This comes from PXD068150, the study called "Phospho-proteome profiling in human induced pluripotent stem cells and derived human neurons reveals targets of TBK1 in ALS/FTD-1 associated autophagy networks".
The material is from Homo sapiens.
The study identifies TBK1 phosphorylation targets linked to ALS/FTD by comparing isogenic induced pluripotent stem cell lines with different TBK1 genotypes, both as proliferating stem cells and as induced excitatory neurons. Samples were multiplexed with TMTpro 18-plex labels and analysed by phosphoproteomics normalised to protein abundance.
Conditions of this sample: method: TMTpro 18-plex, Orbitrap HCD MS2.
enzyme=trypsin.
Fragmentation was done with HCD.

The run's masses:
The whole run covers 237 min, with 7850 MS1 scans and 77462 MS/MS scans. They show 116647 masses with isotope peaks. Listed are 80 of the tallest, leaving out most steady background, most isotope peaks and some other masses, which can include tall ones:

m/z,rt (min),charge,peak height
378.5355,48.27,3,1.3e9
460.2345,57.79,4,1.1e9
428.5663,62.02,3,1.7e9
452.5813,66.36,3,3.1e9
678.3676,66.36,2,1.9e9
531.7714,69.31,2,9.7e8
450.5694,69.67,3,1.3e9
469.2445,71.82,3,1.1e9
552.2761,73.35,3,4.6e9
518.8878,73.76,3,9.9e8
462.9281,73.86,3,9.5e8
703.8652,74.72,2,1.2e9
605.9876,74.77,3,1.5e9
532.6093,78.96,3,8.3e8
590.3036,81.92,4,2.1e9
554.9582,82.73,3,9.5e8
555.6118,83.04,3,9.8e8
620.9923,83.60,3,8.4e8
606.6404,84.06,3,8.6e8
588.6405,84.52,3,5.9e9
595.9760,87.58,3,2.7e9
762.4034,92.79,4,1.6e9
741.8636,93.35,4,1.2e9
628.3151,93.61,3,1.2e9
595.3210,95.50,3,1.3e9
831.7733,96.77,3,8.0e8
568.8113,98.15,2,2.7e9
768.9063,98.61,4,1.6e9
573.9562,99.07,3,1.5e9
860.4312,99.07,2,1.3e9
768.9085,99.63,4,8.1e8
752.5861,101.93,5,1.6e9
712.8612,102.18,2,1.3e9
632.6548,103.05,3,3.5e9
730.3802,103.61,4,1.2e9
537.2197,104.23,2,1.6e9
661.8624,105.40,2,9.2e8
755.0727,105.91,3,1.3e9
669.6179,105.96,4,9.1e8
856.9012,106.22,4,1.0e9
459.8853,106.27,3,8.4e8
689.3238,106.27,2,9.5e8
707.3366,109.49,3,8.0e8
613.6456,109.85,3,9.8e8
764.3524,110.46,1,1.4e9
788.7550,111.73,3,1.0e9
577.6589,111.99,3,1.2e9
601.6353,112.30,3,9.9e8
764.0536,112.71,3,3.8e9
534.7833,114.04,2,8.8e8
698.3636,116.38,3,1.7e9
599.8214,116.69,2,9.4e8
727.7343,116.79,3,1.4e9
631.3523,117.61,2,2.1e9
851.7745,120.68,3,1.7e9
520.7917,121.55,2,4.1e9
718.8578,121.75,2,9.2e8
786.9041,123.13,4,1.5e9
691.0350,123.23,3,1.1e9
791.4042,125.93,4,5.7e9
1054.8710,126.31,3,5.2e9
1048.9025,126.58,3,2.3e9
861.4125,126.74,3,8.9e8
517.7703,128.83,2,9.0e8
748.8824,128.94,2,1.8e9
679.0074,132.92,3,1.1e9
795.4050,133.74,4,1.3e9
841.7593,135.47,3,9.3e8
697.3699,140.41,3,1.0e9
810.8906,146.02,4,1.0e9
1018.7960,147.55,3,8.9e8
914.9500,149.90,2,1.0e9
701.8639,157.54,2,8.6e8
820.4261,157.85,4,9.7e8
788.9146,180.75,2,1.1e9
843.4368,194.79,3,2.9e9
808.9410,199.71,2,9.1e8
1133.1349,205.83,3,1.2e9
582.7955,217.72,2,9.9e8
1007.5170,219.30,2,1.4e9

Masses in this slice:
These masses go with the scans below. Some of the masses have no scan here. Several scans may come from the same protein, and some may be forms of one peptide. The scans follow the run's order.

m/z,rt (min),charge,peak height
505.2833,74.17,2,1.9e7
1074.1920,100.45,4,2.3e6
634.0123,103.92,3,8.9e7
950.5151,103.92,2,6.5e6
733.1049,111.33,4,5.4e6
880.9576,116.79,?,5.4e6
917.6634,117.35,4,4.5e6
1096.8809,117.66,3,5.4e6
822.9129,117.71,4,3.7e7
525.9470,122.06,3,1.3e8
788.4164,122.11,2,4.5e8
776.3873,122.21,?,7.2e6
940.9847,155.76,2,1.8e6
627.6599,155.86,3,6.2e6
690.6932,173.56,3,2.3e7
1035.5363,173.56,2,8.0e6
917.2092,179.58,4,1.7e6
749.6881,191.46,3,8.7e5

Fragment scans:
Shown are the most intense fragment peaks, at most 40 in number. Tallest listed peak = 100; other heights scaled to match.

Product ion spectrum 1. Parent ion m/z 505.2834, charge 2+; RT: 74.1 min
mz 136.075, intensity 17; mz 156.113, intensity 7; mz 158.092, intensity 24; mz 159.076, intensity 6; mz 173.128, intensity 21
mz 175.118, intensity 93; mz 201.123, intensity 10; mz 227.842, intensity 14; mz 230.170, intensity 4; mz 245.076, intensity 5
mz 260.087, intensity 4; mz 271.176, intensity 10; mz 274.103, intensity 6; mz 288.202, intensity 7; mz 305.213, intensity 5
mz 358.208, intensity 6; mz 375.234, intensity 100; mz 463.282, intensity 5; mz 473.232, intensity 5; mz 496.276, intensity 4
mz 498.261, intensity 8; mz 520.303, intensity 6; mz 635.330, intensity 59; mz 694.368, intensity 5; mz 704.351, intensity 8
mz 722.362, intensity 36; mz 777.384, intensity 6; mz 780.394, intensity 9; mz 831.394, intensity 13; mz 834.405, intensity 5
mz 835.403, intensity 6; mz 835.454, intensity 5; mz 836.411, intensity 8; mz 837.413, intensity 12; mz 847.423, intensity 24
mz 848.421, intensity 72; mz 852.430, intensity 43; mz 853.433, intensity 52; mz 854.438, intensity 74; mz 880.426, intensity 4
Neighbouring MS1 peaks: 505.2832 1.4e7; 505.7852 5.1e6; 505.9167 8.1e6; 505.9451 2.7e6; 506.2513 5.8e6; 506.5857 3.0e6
Suggested sequence: [+304.2071]-GTGDSLR, confident
Ion assignments:
158.092 y1-NH3
159.076 internal-TG
173.128 internal-SL-CO
175.118 y1
201.123 internal-SL
260.087 internal-GDS
271.176 y2-NH3
274.103 internal-TGD
288.202 y2
305.213 tag ion
358.208 y3-NH3
375.234 y3
463.282 b2
473.232 y4-NH3
496.276 p-H2O^2
520.303 b3
635.330 b4
694.368 a5
704.351 b5-H2O
722.362 b5

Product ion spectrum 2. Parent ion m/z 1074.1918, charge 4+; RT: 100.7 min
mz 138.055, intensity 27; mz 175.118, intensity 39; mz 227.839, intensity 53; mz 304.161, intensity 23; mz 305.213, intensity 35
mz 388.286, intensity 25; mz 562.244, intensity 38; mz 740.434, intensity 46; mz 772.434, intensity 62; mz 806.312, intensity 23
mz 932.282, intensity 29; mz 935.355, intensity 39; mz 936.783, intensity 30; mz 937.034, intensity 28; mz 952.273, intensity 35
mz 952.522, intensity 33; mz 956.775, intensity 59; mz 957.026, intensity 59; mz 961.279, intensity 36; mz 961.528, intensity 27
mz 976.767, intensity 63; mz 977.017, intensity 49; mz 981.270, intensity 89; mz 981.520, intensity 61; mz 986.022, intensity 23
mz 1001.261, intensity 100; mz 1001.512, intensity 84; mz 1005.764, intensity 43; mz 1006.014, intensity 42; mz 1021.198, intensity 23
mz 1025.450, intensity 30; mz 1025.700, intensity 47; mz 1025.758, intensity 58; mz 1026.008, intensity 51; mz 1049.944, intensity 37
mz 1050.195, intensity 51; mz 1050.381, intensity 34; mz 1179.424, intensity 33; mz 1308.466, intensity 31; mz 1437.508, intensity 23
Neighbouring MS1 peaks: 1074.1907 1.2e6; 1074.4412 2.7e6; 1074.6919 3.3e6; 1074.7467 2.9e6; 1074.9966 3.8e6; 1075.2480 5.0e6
Suggested sequence: [+304.2071]-M[+15.9949]HNLHGTK[+304.2071]PPPS[+79.9663]EGS[+79.9663]DEEEEEEDEEDEEER, probable
Ion assignments:
175.118 y1
304.161 y2
305.213 tag ion
562.244 y4
772.434 b8^2
806.312 y6
935.355 y7
952.522 b12-H3PO4^2
1001.512 b12^2
1050.381 y8
1179.424 y9
1308.466 y10
1437.508 y11

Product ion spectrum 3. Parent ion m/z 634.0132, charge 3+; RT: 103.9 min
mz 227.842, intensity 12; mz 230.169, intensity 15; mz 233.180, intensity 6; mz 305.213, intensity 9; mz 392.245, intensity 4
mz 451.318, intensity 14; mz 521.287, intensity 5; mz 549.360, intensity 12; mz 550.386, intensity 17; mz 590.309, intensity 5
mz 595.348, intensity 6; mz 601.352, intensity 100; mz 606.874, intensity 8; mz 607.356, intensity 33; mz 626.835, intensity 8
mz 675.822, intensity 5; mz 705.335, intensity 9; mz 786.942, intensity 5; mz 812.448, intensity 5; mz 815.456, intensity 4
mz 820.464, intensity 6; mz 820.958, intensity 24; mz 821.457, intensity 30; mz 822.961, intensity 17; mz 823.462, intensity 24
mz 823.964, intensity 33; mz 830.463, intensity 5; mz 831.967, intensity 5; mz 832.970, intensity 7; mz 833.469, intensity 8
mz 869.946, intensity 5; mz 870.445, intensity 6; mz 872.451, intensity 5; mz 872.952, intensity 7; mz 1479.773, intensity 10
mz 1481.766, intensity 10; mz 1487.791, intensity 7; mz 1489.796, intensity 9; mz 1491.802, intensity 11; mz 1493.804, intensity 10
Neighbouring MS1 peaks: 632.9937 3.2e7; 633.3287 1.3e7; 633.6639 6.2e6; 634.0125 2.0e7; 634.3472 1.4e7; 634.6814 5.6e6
Suggested sequence: [+304.2071]-SES[+79.9663]DK[+304.2071]DVK[+304.2071], confident
Ion assignments:
305.213 tag ion
392.245 b1
451.318 y1
521.287 b2
549.360 y4^2
550.386 y2
590.309 b3-H3PO4
601.352 p-H3PO4^3
606.874 y5^2
626.835 b6-H3PO4^2
675.822 b6^2
705.335 b4-H3PO4

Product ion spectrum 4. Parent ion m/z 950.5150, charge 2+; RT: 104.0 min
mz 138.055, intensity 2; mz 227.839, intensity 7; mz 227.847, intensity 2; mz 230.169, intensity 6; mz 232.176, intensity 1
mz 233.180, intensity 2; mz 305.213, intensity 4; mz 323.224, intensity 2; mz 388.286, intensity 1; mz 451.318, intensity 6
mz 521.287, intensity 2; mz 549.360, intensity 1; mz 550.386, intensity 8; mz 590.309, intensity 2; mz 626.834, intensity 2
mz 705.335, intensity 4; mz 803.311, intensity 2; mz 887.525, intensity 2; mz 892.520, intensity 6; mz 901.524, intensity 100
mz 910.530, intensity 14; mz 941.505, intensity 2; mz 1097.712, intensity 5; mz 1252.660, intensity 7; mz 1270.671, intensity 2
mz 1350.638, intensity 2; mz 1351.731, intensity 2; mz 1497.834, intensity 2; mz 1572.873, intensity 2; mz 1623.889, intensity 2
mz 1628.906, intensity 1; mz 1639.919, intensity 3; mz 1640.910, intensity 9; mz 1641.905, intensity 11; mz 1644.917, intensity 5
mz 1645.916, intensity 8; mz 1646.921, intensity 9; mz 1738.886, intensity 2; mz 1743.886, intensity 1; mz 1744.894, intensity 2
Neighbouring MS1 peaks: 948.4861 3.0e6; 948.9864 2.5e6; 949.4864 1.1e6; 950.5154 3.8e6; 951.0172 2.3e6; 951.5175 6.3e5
Same neutral mass as scan 3, in a different charge state and at about the same time. The peaks in common include scan 3's b2, y1, y2 and y4^2.
Suggested sequence: [+304.2071]-SES[+79.9663]DK[+304.2071]DVK[+304.2071], probable
Ion assignments:
305.213 tag ion
451.318 y1
521.287 b2
549.360 y4^2
550.386 y2
590.309 b3-H3PO4
626.834 b6-H3PO4^2
705.335 b4-H3PO4
803.311 b4
901.524 p-H3PO4^2
941.505 p-H2O^2
1097.712 y4
1252.660 b6-H3PO4
1350.638 b6
1351.731 b7-H3PO4

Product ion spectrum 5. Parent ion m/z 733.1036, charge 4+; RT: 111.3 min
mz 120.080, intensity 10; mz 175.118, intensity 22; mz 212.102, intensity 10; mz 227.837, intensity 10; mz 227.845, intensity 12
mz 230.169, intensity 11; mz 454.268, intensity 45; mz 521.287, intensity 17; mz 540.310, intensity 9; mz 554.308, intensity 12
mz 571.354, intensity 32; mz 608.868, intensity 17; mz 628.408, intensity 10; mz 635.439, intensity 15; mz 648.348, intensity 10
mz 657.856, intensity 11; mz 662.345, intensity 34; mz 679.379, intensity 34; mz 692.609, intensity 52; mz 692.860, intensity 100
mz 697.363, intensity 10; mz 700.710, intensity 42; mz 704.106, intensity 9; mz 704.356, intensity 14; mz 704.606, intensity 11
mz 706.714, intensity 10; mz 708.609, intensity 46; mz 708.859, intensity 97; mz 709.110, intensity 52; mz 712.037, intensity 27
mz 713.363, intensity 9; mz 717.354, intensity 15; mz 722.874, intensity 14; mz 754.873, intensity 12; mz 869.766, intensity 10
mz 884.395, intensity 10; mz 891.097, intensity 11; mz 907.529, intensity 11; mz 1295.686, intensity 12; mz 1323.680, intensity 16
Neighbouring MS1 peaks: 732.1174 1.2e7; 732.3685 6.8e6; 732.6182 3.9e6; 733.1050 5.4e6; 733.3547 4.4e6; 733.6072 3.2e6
Suggested sequence: [+304.2071]-RIAFDAESEPNNSSGS[+79.9663]M[+15.9949]EK[+304.2071]R, unlikely; or [+304.2071]-RIAFDAESEPNNSS[+79.9663]GSM[+15.9949]EK[+304.2071]R, unlikely; or [+304.2071]-RIAFDAESEPNNS[+79.9663]SGSM[+15.9949]EK[+304.2071]R, unlikely
The peaks do not settle the modification site.
Ion assignments (top candidate):
120.080 F immonium
175.118 y1
454.268 b5^2
554.308 b7^2
628.408 b3-NH3
662.345 b9^2
708.609 p-H3PO4^4
708.859 p-H3PO4^4 13C
709.110 p-H3PO4^4 13C2
754.873 y11-H3PO4^2
907.529 b5
1295.686 a9
1323.680 b9

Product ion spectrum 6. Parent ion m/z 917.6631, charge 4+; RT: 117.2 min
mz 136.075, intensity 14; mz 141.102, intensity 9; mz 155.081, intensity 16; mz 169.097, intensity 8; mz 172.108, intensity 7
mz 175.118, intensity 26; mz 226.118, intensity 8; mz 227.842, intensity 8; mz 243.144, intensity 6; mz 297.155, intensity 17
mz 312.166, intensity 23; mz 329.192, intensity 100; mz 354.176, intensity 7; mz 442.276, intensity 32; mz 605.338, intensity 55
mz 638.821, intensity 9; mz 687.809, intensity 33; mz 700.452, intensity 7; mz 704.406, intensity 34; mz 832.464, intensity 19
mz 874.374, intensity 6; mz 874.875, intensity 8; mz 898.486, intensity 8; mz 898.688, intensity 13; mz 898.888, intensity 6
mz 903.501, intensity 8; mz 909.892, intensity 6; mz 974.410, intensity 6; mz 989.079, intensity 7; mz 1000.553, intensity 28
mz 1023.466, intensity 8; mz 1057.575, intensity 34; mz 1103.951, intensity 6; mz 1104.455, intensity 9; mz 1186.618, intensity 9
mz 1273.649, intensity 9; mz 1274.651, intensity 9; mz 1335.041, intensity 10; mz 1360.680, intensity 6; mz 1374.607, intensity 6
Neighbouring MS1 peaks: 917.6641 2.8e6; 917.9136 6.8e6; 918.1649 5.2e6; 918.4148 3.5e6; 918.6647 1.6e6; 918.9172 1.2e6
Suggested sequence: [+304.2071]-RRT[+79.9663]C[+57.0215]ETGEPM[+15.9949]EAESGDTSSEGPAQVYLPGR, possible; or [+304.2071]-RRTC[+57.0215]ET[+79.9663]GEPM[+15.9949]EAESGDTSSEGPAQVYLPGR, possible
The peaks do not settle the modification site.
Ion assignments (top candidate):
136.075 Y immonium
141.102 internal-PA-CO
155.081 internal-GP
169.097 internal-PA
175.118 y1
226.118 internal-GPA
297.155 internal-PAQ
312.166 y3-NH3
329.192 y3
354.176 internal-GPAQ
442.276 y4
605.338 y5
638.821 b8-H3PO4^2
687.809 b8^2
700.452 b3-H3PO4
704.406 y6
832.464 y7
874.374 b11^2
874.875 b11^2 13C
903.501 y8
909.892 b12^2
974.410 b13^2
1000.553 y9
1057.575 y10
1103.951 b16^2
1104.455 b16^2 13C
1186.618 y11
1273.649 y12
1274.651 y12 13C
1360.680 y13
1374.607 b8

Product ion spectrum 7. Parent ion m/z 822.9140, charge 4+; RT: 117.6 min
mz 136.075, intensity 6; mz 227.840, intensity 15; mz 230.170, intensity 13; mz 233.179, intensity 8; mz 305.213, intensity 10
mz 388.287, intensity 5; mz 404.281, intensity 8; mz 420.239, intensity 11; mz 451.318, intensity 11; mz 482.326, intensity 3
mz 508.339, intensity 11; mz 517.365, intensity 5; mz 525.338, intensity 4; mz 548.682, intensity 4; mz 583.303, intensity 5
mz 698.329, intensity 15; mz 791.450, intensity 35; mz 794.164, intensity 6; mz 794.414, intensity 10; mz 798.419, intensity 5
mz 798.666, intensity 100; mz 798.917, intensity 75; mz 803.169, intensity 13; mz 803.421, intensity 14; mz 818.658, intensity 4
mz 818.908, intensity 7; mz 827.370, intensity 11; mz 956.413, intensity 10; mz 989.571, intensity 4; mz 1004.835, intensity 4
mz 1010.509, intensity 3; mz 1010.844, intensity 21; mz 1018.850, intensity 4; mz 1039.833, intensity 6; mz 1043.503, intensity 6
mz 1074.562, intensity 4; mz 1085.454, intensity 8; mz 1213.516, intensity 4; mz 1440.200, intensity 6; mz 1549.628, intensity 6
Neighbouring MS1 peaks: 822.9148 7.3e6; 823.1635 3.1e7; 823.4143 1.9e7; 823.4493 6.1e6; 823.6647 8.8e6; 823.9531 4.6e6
Suggested sequence: [+304.2071]-DYDEEEQGYDS[+79.9663]EK[+304.2071]EK[+304.2071]K[+304.2071], probable; or [+304.2071]-DYDEEEQGY[+79.9663]DSEK[+304.2071]EK[+304.2071]K[+304.2071], unlikely
The peaks do not settle the modification site.
Ion assignments (top candidate):
136.075 Y immonium
305.213 tag ion
420.239 b1
451.318 y1
482.326 y4^3
525.338 y5^3
583.303 b2
698.329 b3
798.419 p-H3PO4^4
818.658 p-NH3^4
818.908 p-NH3^4 13C
827.370 b4
956.413 b5
989.571 y9-H3PO4^2
1085.454 b6
1213.516 b7

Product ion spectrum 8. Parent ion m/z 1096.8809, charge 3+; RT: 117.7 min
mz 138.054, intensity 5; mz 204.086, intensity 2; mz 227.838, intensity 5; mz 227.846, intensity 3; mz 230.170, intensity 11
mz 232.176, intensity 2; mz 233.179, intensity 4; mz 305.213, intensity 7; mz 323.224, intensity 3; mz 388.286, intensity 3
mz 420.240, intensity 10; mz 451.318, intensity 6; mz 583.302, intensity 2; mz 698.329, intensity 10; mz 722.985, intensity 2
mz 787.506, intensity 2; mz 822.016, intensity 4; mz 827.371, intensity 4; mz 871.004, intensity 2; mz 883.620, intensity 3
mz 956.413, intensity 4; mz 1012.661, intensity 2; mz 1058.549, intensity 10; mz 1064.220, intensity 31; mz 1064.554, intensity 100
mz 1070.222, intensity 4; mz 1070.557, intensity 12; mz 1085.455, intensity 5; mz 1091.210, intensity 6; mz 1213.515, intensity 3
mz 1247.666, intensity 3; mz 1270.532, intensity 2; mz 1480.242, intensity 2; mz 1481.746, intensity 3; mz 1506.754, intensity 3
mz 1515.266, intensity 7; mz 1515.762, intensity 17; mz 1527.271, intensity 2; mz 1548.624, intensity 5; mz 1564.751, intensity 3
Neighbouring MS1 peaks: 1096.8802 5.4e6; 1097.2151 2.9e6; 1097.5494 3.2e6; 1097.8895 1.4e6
The same neutral mass as scan 7, at another charge and at about the same time. Recurring here: that scan's b1, b2, b3, b4, b5, b6, b7 and y1.
Suggested sequence: [+304.2071]-DYDEEEQGYDS[+79.9663]EK[+304.2071]EK[+304.2071]K[+304.2071], confident
Ion assignments:
305.213 tag ion
420.240 b1
451.318 y1
583.302 b2
698.329 b3
722.985 y4^2
787.506 y5^2
822.016 y6-H3PO4^2
827.371 b4
871.004 y6^2
883.620 y2
956.413 b5
1012.661 y3
1064.220 p-H3PO4^3
1064.554 p-H3PO4^3 13C
1085.455 b6
1091.210 p-NH3^3
1213.515 b7
1270.532 b8
1548.624 b10

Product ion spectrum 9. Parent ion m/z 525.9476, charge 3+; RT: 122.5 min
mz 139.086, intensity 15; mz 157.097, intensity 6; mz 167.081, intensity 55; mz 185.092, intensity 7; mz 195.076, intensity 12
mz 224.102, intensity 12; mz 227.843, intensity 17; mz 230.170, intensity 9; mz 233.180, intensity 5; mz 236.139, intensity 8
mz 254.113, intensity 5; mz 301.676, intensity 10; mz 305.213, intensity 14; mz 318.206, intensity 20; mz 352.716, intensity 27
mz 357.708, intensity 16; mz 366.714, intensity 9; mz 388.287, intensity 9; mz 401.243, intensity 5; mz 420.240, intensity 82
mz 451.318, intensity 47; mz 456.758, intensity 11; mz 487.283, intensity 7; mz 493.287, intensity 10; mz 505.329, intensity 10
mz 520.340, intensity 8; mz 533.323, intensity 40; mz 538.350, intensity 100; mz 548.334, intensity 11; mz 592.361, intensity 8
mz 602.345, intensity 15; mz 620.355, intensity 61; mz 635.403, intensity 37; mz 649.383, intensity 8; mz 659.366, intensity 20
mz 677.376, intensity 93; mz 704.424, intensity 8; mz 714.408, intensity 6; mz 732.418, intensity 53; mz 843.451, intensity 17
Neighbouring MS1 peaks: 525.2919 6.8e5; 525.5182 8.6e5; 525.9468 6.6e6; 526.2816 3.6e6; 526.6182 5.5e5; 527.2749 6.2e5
Suggested sequence: [+304.2071]-DISGPS[+79.9663]PSK[+304.2071], confident
Ion assignments:
157.097 internal-PS-CO
167.081 internal-PS-H2O
185.092 internal-PS
305.213 tag ion
318.206 y3^2
352.716 y4-H3PO4^2
401.243 y5-H3PO4^2
420.240 b1
451.318 y1
493.287 p-H3PO4^3
505.329 a2
520.340 y2-H2O
533.323 b2
538.350 y2
592.361 a3
602.345 b3-H2O
620.355 b3
635.403 y3
649.383 a4
659.366 b4-H2O
677.376 b4
704.424 y4-H3PO4
843.451 b6-H3PO4

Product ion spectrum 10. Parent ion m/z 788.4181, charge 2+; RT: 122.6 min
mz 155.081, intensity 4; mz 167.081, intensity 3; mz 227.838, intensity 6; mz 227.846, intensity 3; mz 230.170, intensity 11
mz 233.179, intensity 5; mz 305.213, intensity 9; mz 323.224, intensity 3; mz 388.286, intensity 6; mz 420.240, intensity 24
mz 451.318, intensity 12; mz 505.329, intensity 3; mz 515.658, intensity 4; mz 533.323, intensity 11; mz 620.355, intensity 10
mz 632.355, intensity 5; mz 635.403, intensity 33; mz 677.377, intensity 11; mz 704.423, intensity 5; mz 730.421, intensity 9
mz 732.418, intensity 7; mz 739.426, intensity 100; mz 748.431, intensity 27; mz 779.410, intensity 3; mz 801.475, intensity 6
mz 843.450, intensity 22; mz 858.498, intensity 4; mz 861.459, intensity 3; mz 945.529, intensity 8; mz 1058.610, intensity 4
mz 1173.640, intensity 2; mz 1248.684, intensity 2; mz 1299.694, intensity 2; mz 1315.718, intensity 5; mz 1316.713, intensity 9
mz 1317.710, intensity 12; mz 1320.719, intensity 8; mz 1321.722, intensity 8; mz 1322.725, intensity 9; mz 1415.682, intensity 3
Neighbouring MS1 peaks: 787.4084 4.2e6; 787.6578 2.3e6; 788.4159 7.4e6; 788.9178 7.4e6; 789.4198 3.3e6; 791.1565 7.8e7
Same neutral mass as scan 9, at another charge and at about the same time. The peaks in common include scan 9's b1, b2, b3, b4, y1 and y3.
Suggested sequence: [+304.2071]-DISGPS[+79.9663]PSK[+304.2071], confident
Ion assignments:
155.081 internal-GP
305.213 tag ion
420.240 b1
451.318 y1
505.329 a2
533.323 b2
620.355 b3
635.403 y3
677.377 b4
704.423 y4-H3PO4
739.426 p-H3PO4^2
779.410 p-H2O^2
801.475 y5-H3PO4
843.450 b6-H3PO4
858.498 y6-H3PO4
945.529 y7-H3PO4
1058.610 y8-H3PO4

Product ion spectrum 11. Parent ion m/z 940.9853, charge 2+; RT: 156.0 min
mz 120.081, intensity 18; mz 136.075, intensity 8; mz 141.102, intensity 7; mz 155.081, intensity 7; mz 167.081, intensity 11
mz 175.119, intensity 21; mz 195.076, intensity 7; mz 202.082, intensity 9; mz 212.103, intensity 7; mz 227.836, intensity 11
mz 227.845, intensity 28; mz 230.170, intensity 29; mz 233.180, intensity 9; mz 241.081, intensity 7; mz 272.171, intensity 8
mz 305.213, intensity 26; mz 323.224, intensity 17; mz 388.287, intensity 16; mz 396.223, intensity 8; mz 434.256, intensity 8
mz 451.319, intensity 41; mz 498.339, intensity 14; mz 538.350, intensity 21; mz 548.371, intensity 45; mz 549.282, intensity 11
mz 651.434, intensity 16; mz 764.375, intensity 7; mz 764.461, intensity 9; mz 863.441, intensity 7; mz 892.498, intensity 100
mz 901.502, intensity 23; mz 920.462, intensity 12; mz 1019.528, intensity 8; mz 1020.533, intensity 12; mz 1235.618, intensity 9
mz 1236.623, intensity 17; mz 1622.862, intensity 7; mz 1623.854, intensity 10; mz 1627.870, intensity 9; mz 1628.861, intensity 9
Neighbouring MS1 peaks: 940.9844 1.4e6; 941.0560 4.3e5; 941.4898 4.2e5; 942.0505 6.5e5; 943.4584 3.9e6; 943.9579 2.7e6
Suggested sequence: [+304.2071]-EDGGTVGVFS[+79.9663]PK[+304.2071], confident
Ion assignments:
120.081 F immonium
305.213 tag ion
434.256 b1
451.319 y1
548.371 y2
549.282 b2
764.375 b5
764.461 y4-H3PO4
863.441 b6
920.462 b7
1019.528 b8
1235.618 b10-H3PO4

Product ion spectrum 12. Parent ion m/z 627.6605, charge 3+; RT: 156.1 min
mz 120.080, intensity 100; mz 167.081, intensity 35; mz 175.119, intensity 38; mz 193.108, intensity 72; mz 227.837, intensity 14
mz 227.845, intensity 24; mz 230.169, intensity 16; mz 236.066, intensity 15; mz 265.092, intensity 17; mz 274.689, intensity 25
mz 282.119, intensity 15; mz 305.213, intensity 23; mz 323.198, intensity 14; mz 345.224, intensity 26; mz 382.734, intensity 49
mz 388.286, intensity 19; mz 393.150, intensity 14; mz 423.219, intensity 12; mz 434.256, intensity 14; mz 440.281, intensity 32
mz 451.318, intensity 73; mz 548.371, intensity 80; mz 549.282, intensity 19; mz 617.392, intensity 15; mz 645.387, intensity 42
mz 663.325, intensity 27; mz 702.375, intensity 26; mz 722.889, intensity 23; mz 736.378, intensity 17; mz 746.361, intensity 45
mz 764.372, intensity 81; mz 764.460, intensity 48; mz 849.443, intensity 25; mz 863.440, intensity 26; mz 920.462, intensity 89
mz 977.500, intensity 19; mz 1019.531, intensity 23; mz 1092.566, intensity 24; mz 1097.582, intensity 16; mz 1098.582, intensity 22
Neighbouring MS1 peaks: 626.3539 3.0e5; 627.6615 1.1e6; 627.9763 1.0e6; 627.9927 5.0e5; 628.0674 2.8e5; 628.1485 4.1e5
The same neutral mass as scan 11, at another charge and at about the same time. The peaks in common include scan 11's b1, b2, b5, b6, b7, b8, y1 and y2.
Suggested sequence: [+304.2071]-EDGGTVGVFS[+79.9663]PK[+304.2071], confident
Ion assignments:
120.080 F immonium
274.689 y2^2
305.213 tag ion
382.734 y4-H3PO4^2
434.256 b1
451.318 y1
548.371 y2
549.282 b2
617.392 y3-H3PO4
663.325 b4
736.378 a5
746.361 b5-H2O
764.372 b5
764.460 y4-H3PO4
863.440 b6
920.462 b7
1019.531 b8

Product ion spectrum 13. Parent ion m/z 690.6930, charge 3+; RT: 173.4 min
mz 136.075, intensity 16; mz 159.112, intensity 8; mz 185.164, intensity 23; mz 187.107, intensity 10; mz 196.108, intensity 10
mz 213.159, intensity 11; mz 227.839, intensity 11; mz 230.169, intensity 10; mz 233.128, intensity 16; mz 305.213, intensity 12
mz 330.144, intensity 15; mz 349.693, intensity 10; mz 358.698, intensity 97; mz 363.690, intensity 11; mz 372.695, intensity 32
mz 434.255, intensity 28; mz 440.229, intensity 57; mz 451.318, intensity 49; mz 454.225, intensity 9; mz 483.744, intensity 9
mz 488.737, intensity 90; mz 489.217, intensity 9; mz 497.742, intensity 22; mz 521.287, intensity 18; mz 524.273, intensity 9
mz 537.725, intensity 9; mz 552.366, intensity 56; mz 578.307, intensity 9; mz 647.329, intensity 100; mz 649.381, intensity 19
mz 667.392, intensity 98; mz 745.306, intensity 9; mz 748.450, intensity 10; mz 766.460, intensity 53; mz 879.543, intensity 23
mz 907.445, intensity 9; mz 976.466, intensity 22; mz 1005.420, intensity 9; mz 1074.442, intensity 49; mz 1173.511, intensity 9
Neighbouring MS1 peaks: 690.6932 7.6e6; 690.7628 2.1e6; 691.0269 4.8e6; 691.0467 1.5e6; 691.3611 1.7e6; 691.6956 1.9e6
Suggested sequence: [+304.2071]-ESGS[+79.9663]PYSVLVDTK[+304.2071], confident
Ion assignments:
136.075 Y immonium
159.112 internal-SV-CO
185.164 internal-VL-CO
187.107 internal-SV
213.159 internal-VL
305.213 tag ion
434.255 b1
451.318 y1
521.287 b2
552.366 y2
578.307 b3
647.329 b4-H3PO4
649.381 y3-H2O
667.392 y3
745.306 b4
748.450 y4-H2O
766.460 y4
879.543 y5
907.445 b6-H3PO4
1005.420 b6
1074.442 b7-H2O
1173.511 b8-H2O

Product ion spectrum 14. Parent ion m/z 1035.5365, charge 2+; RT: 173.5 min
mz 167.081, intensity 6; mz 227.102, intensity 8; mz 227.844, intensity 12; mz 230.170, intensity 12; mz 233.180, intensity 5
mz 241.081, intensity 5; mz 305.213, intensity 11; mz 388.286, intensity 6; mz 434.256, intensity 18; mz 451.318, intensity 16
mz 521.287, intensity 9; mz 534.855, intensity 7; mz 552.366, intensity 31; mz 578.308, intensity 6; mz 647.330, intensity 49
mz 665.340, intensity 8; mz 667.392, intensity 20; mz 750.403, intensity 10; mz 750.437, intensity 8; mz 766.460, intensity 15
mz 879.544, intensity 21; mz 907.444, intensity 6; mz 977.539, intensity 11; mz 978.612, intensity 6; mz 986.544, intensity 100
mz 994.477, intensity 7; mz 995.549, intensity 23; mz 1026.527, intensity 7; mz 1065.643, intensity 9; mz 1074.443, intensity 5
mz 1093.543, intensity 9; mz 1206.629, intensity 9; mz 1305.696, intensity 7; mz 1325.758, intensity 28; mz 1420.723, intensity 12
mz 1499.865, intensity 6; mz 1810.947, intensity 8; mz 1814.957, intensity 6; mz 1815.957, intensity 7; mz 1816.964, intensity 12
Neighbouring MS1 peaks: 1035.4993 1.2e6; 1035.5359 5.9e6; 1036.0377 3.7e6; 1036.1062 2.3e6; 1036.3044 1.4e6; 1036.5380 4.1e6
Same neutral mass as scan 13, in a different charge state and at about the same time. The peaks in common include that scan's b1, b2, b3, y1, y2, y3, y4 and y5.
Suggested sequence: [+304.2071]-ESGS[+79.9663]PYSVLVDTK[+304.2071], confident
Ion assignments:
305.213 tag ion
434.256 b1
451.318 y1
521.287 b2
552.366 y2
578.308 b3
647.330 b4-H3PO4
667.392 y3
766.460 y4
879.544 y5
907.444 b6-H3PO4
978.612 y6
986.544 p-H3PO4^2
994.477 b7-H3PO4
1026.527 p-H2O^2
1065.643 y7
1074.443 b7-H2O
1093.543 b8-H3PO4
1206.629 b9-H3PO4
1305.696 b10-H3PO4
1325.758 y9
1420.723 b11-H3PO4

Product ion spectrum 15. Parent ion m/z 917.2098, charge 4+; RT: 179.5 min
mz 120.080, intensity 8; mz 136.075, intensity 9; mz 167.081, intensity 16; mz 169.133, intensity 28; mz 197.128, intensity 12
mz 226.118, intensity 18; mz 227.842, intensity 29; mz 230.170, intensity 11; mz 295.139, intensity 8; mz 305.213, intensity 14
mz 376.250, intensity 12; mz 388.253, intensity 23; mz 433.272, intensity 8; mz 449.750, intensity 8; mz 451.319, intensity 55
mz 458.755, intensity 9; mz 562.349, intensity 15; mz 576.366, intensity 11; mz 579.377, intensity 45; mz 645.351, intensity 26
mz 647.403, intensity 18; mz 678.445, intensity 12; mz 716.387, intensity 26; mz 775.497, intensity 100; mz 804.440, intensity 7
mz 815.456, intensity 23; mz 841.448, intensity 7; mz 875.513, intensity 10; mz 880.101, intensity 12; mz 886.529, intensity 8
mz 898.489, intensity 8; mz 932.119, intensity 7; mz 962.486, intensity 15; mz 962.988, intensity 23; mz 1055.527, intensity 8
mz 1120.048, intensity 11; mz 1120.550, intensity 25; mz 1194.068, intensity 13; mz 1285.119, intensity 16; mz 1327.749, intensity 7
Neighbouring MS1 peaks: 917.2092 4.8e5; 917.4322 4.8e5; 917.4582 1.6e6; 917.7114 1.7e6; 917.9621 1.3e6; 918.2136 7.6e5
Suggested sequence: [+304.2071]-AGPDAVTLQAVTHDNEWEM[+15.9949]LS[+79.9663]PQPVQK[+304.2071], confident
Ion assignments:
169.133 internal-PV-CO
197.128 internal-PV
226.118 internal-PQ
305.213 tag ion
376.250 b1
388.253 y4^2
433.272 b2
451.319 y1
562.349 y2-NH3
579.377 y2
645.351 b4
678.445 y3
716.387 b5
775.497 y4
815.456 b6
886.529 y5-NH3
898.489 b7-H2O
962.486 b16^2
962.988 b16^2 13C
1055.527 b17^2
1120.048 b18^2
1120.550 b18^2 13C
1327.749 b11

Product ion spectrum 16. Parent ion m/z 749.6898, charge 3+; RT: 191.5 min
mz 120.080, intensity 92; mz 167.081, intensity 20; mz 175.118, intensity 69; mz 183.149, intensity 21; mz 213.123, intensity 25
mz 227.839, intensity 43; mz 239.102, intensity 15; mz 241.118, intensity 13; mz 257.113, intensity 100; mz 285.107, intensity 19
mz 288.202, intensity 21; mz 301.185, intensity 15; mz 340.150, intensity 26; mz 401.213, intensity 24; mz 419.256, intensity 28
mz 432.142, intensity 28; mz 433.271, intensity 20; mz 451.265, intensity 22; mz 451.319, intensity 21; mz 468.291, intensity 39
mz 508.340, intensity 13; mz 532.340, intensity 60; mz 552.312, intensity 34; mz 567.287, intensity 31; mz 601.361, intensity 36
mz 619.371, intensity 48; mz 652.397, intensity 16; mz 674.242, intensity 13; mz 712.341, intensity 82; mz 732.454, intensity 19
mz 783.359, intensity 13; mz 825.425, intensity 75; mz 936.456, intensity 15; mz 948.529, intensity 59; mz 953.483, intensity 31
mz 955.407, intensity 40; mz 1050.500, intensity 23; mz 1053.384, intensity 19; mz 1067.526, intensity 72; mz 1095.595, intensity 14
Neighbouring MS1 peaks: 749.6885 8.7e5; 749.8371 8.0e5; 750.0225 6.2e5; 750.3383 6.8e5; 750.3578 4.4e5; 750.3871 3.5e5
Suggested sequence: [+304.2071]-NLSLTDFVGDESPS[+79.9663]PER, likely; or [+304.2071]-NLSLTDFVGDES[+79.9663]PSPER, unlikely
The peaks do not settle the modification site.
Ion assignments (top candidate):
120.080 F immonium
175.118 y1
401.213 y3
419.256 b1
532.340 b2
567.287 y5-H3PO4
601.361 b3-H2O
619.371 b3
732.454 b4
783.359 y7-H3PO4
948.529 b6
955.407 y9-H3PO4
1053.384 y9
1095.595 b7

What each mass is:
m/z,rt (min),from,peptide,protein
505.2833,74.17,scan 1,[+304.2071]-GTGDSLR,SRSF11
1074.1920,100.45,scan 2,[+304.2071]-M[+15.9949]HNLHGTK[+304.2071]PPPS[+79.9663]EGS[+79.9663]DEEEEEEDEEDEEER,GRWD1
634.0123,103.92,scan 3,[+304.2071]-SES[+79.9663]DK[+304.2071]DVK[+304.2071],SRSF11
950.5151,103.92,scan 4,[+304.2071]-SES[+79.9663]DK[+304.2071]DVK[+304.2071],SRSF11
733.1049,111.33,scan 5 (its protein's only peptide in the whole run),[+304.2071]-RIAFDAESEPNNSSGS[+79.9663]M[+15.9949]EK[+304.2071]R (only a guess),"ELMO1, if the peptide is right (rests on one peptide)"
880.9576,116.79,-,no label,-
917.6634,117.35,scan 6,[+304.2071]-RRT[+79.9663]C[+57.0215]ETGEPM[+15.9949]EAESGDTSSEGPAQVYLPGR (site uncertain),GRWD1
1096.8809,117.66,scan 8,[+304.2071]-DYDEEEQGYDS[+79.9663]EK[+304.2071]EK[+304.2071]K[+304.2071],SRSF11
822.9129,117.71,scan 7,[+304.2071]-DYDEEEQGYDS[+79.9663]EK[+304.2071]EK[+304.2071]K[+304.2071] (site uncertain),SRSF11
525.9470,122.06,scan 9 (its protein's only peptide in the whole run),[+304.2071]-DISGPS[+79.9663]PSK[+304.2071],APIP (rests on one peptide)
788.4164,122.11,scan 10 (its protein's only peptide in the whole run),[+304.2071]-DISGPS[+79.9663]PSK[+304.2071],APIP (rests on one peptide)
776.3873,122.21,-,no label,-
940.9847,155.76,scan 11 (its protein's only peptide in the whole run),[+304.2071]-EDGGTVGVFS[+79.9663]PK[+304.2071],KIF1C (rests on one peptide)
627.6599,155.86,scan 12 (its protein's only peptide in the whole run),[+304.2071]-EDGGTVGVFS[+79.9663]PK[+304.2071],KIF1C (rests on one peptide)
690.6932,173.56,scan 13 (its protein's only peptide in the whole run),[+304.2071]-ESGS[+79.9663]PYSVLVDTK[+304.2071],ZNF652 (rests on one peptide)
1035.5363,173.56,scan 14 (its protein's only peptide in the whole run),[+304.2071]-ESGS[+79.9663]PYSVLVDTK[+304.2071],ZNF652 (rests on one peptide)
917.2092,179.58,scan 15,[+304.2071]-AGPDAVTLQAVTHDNEWEM[+15.9949]LS[+79.9663]PQPVQK[+304.2071],PRUNE2
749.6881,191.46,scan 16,[+304.2071]-NLSLTDFVGDESPS[+79.9663]PER (site uncertain),PRUNE2

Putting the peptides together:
- Scans 1, 3, 4, 7 and 8: 3 peptides of Serine/arginine-rich splicing factor 11 (SRSF11, Q05519). These scans cover residues 412-419, 424-439 and 460-466 of its 484 residues.
- Scans 2 and 6: 2 peptides of Glutamate-rich WD repeat-containing protein 1 (GRWD1, Q9BQ67). These scans cover residues 8-37 and 108-137 of its 446 residues.
- Scans 15 and 16: 2 peptides of Protein prune homolog 2 (PRUNE2, Q8WUY3). These scans cover residues 584-600 and 2707-2733 of its 3088 residues.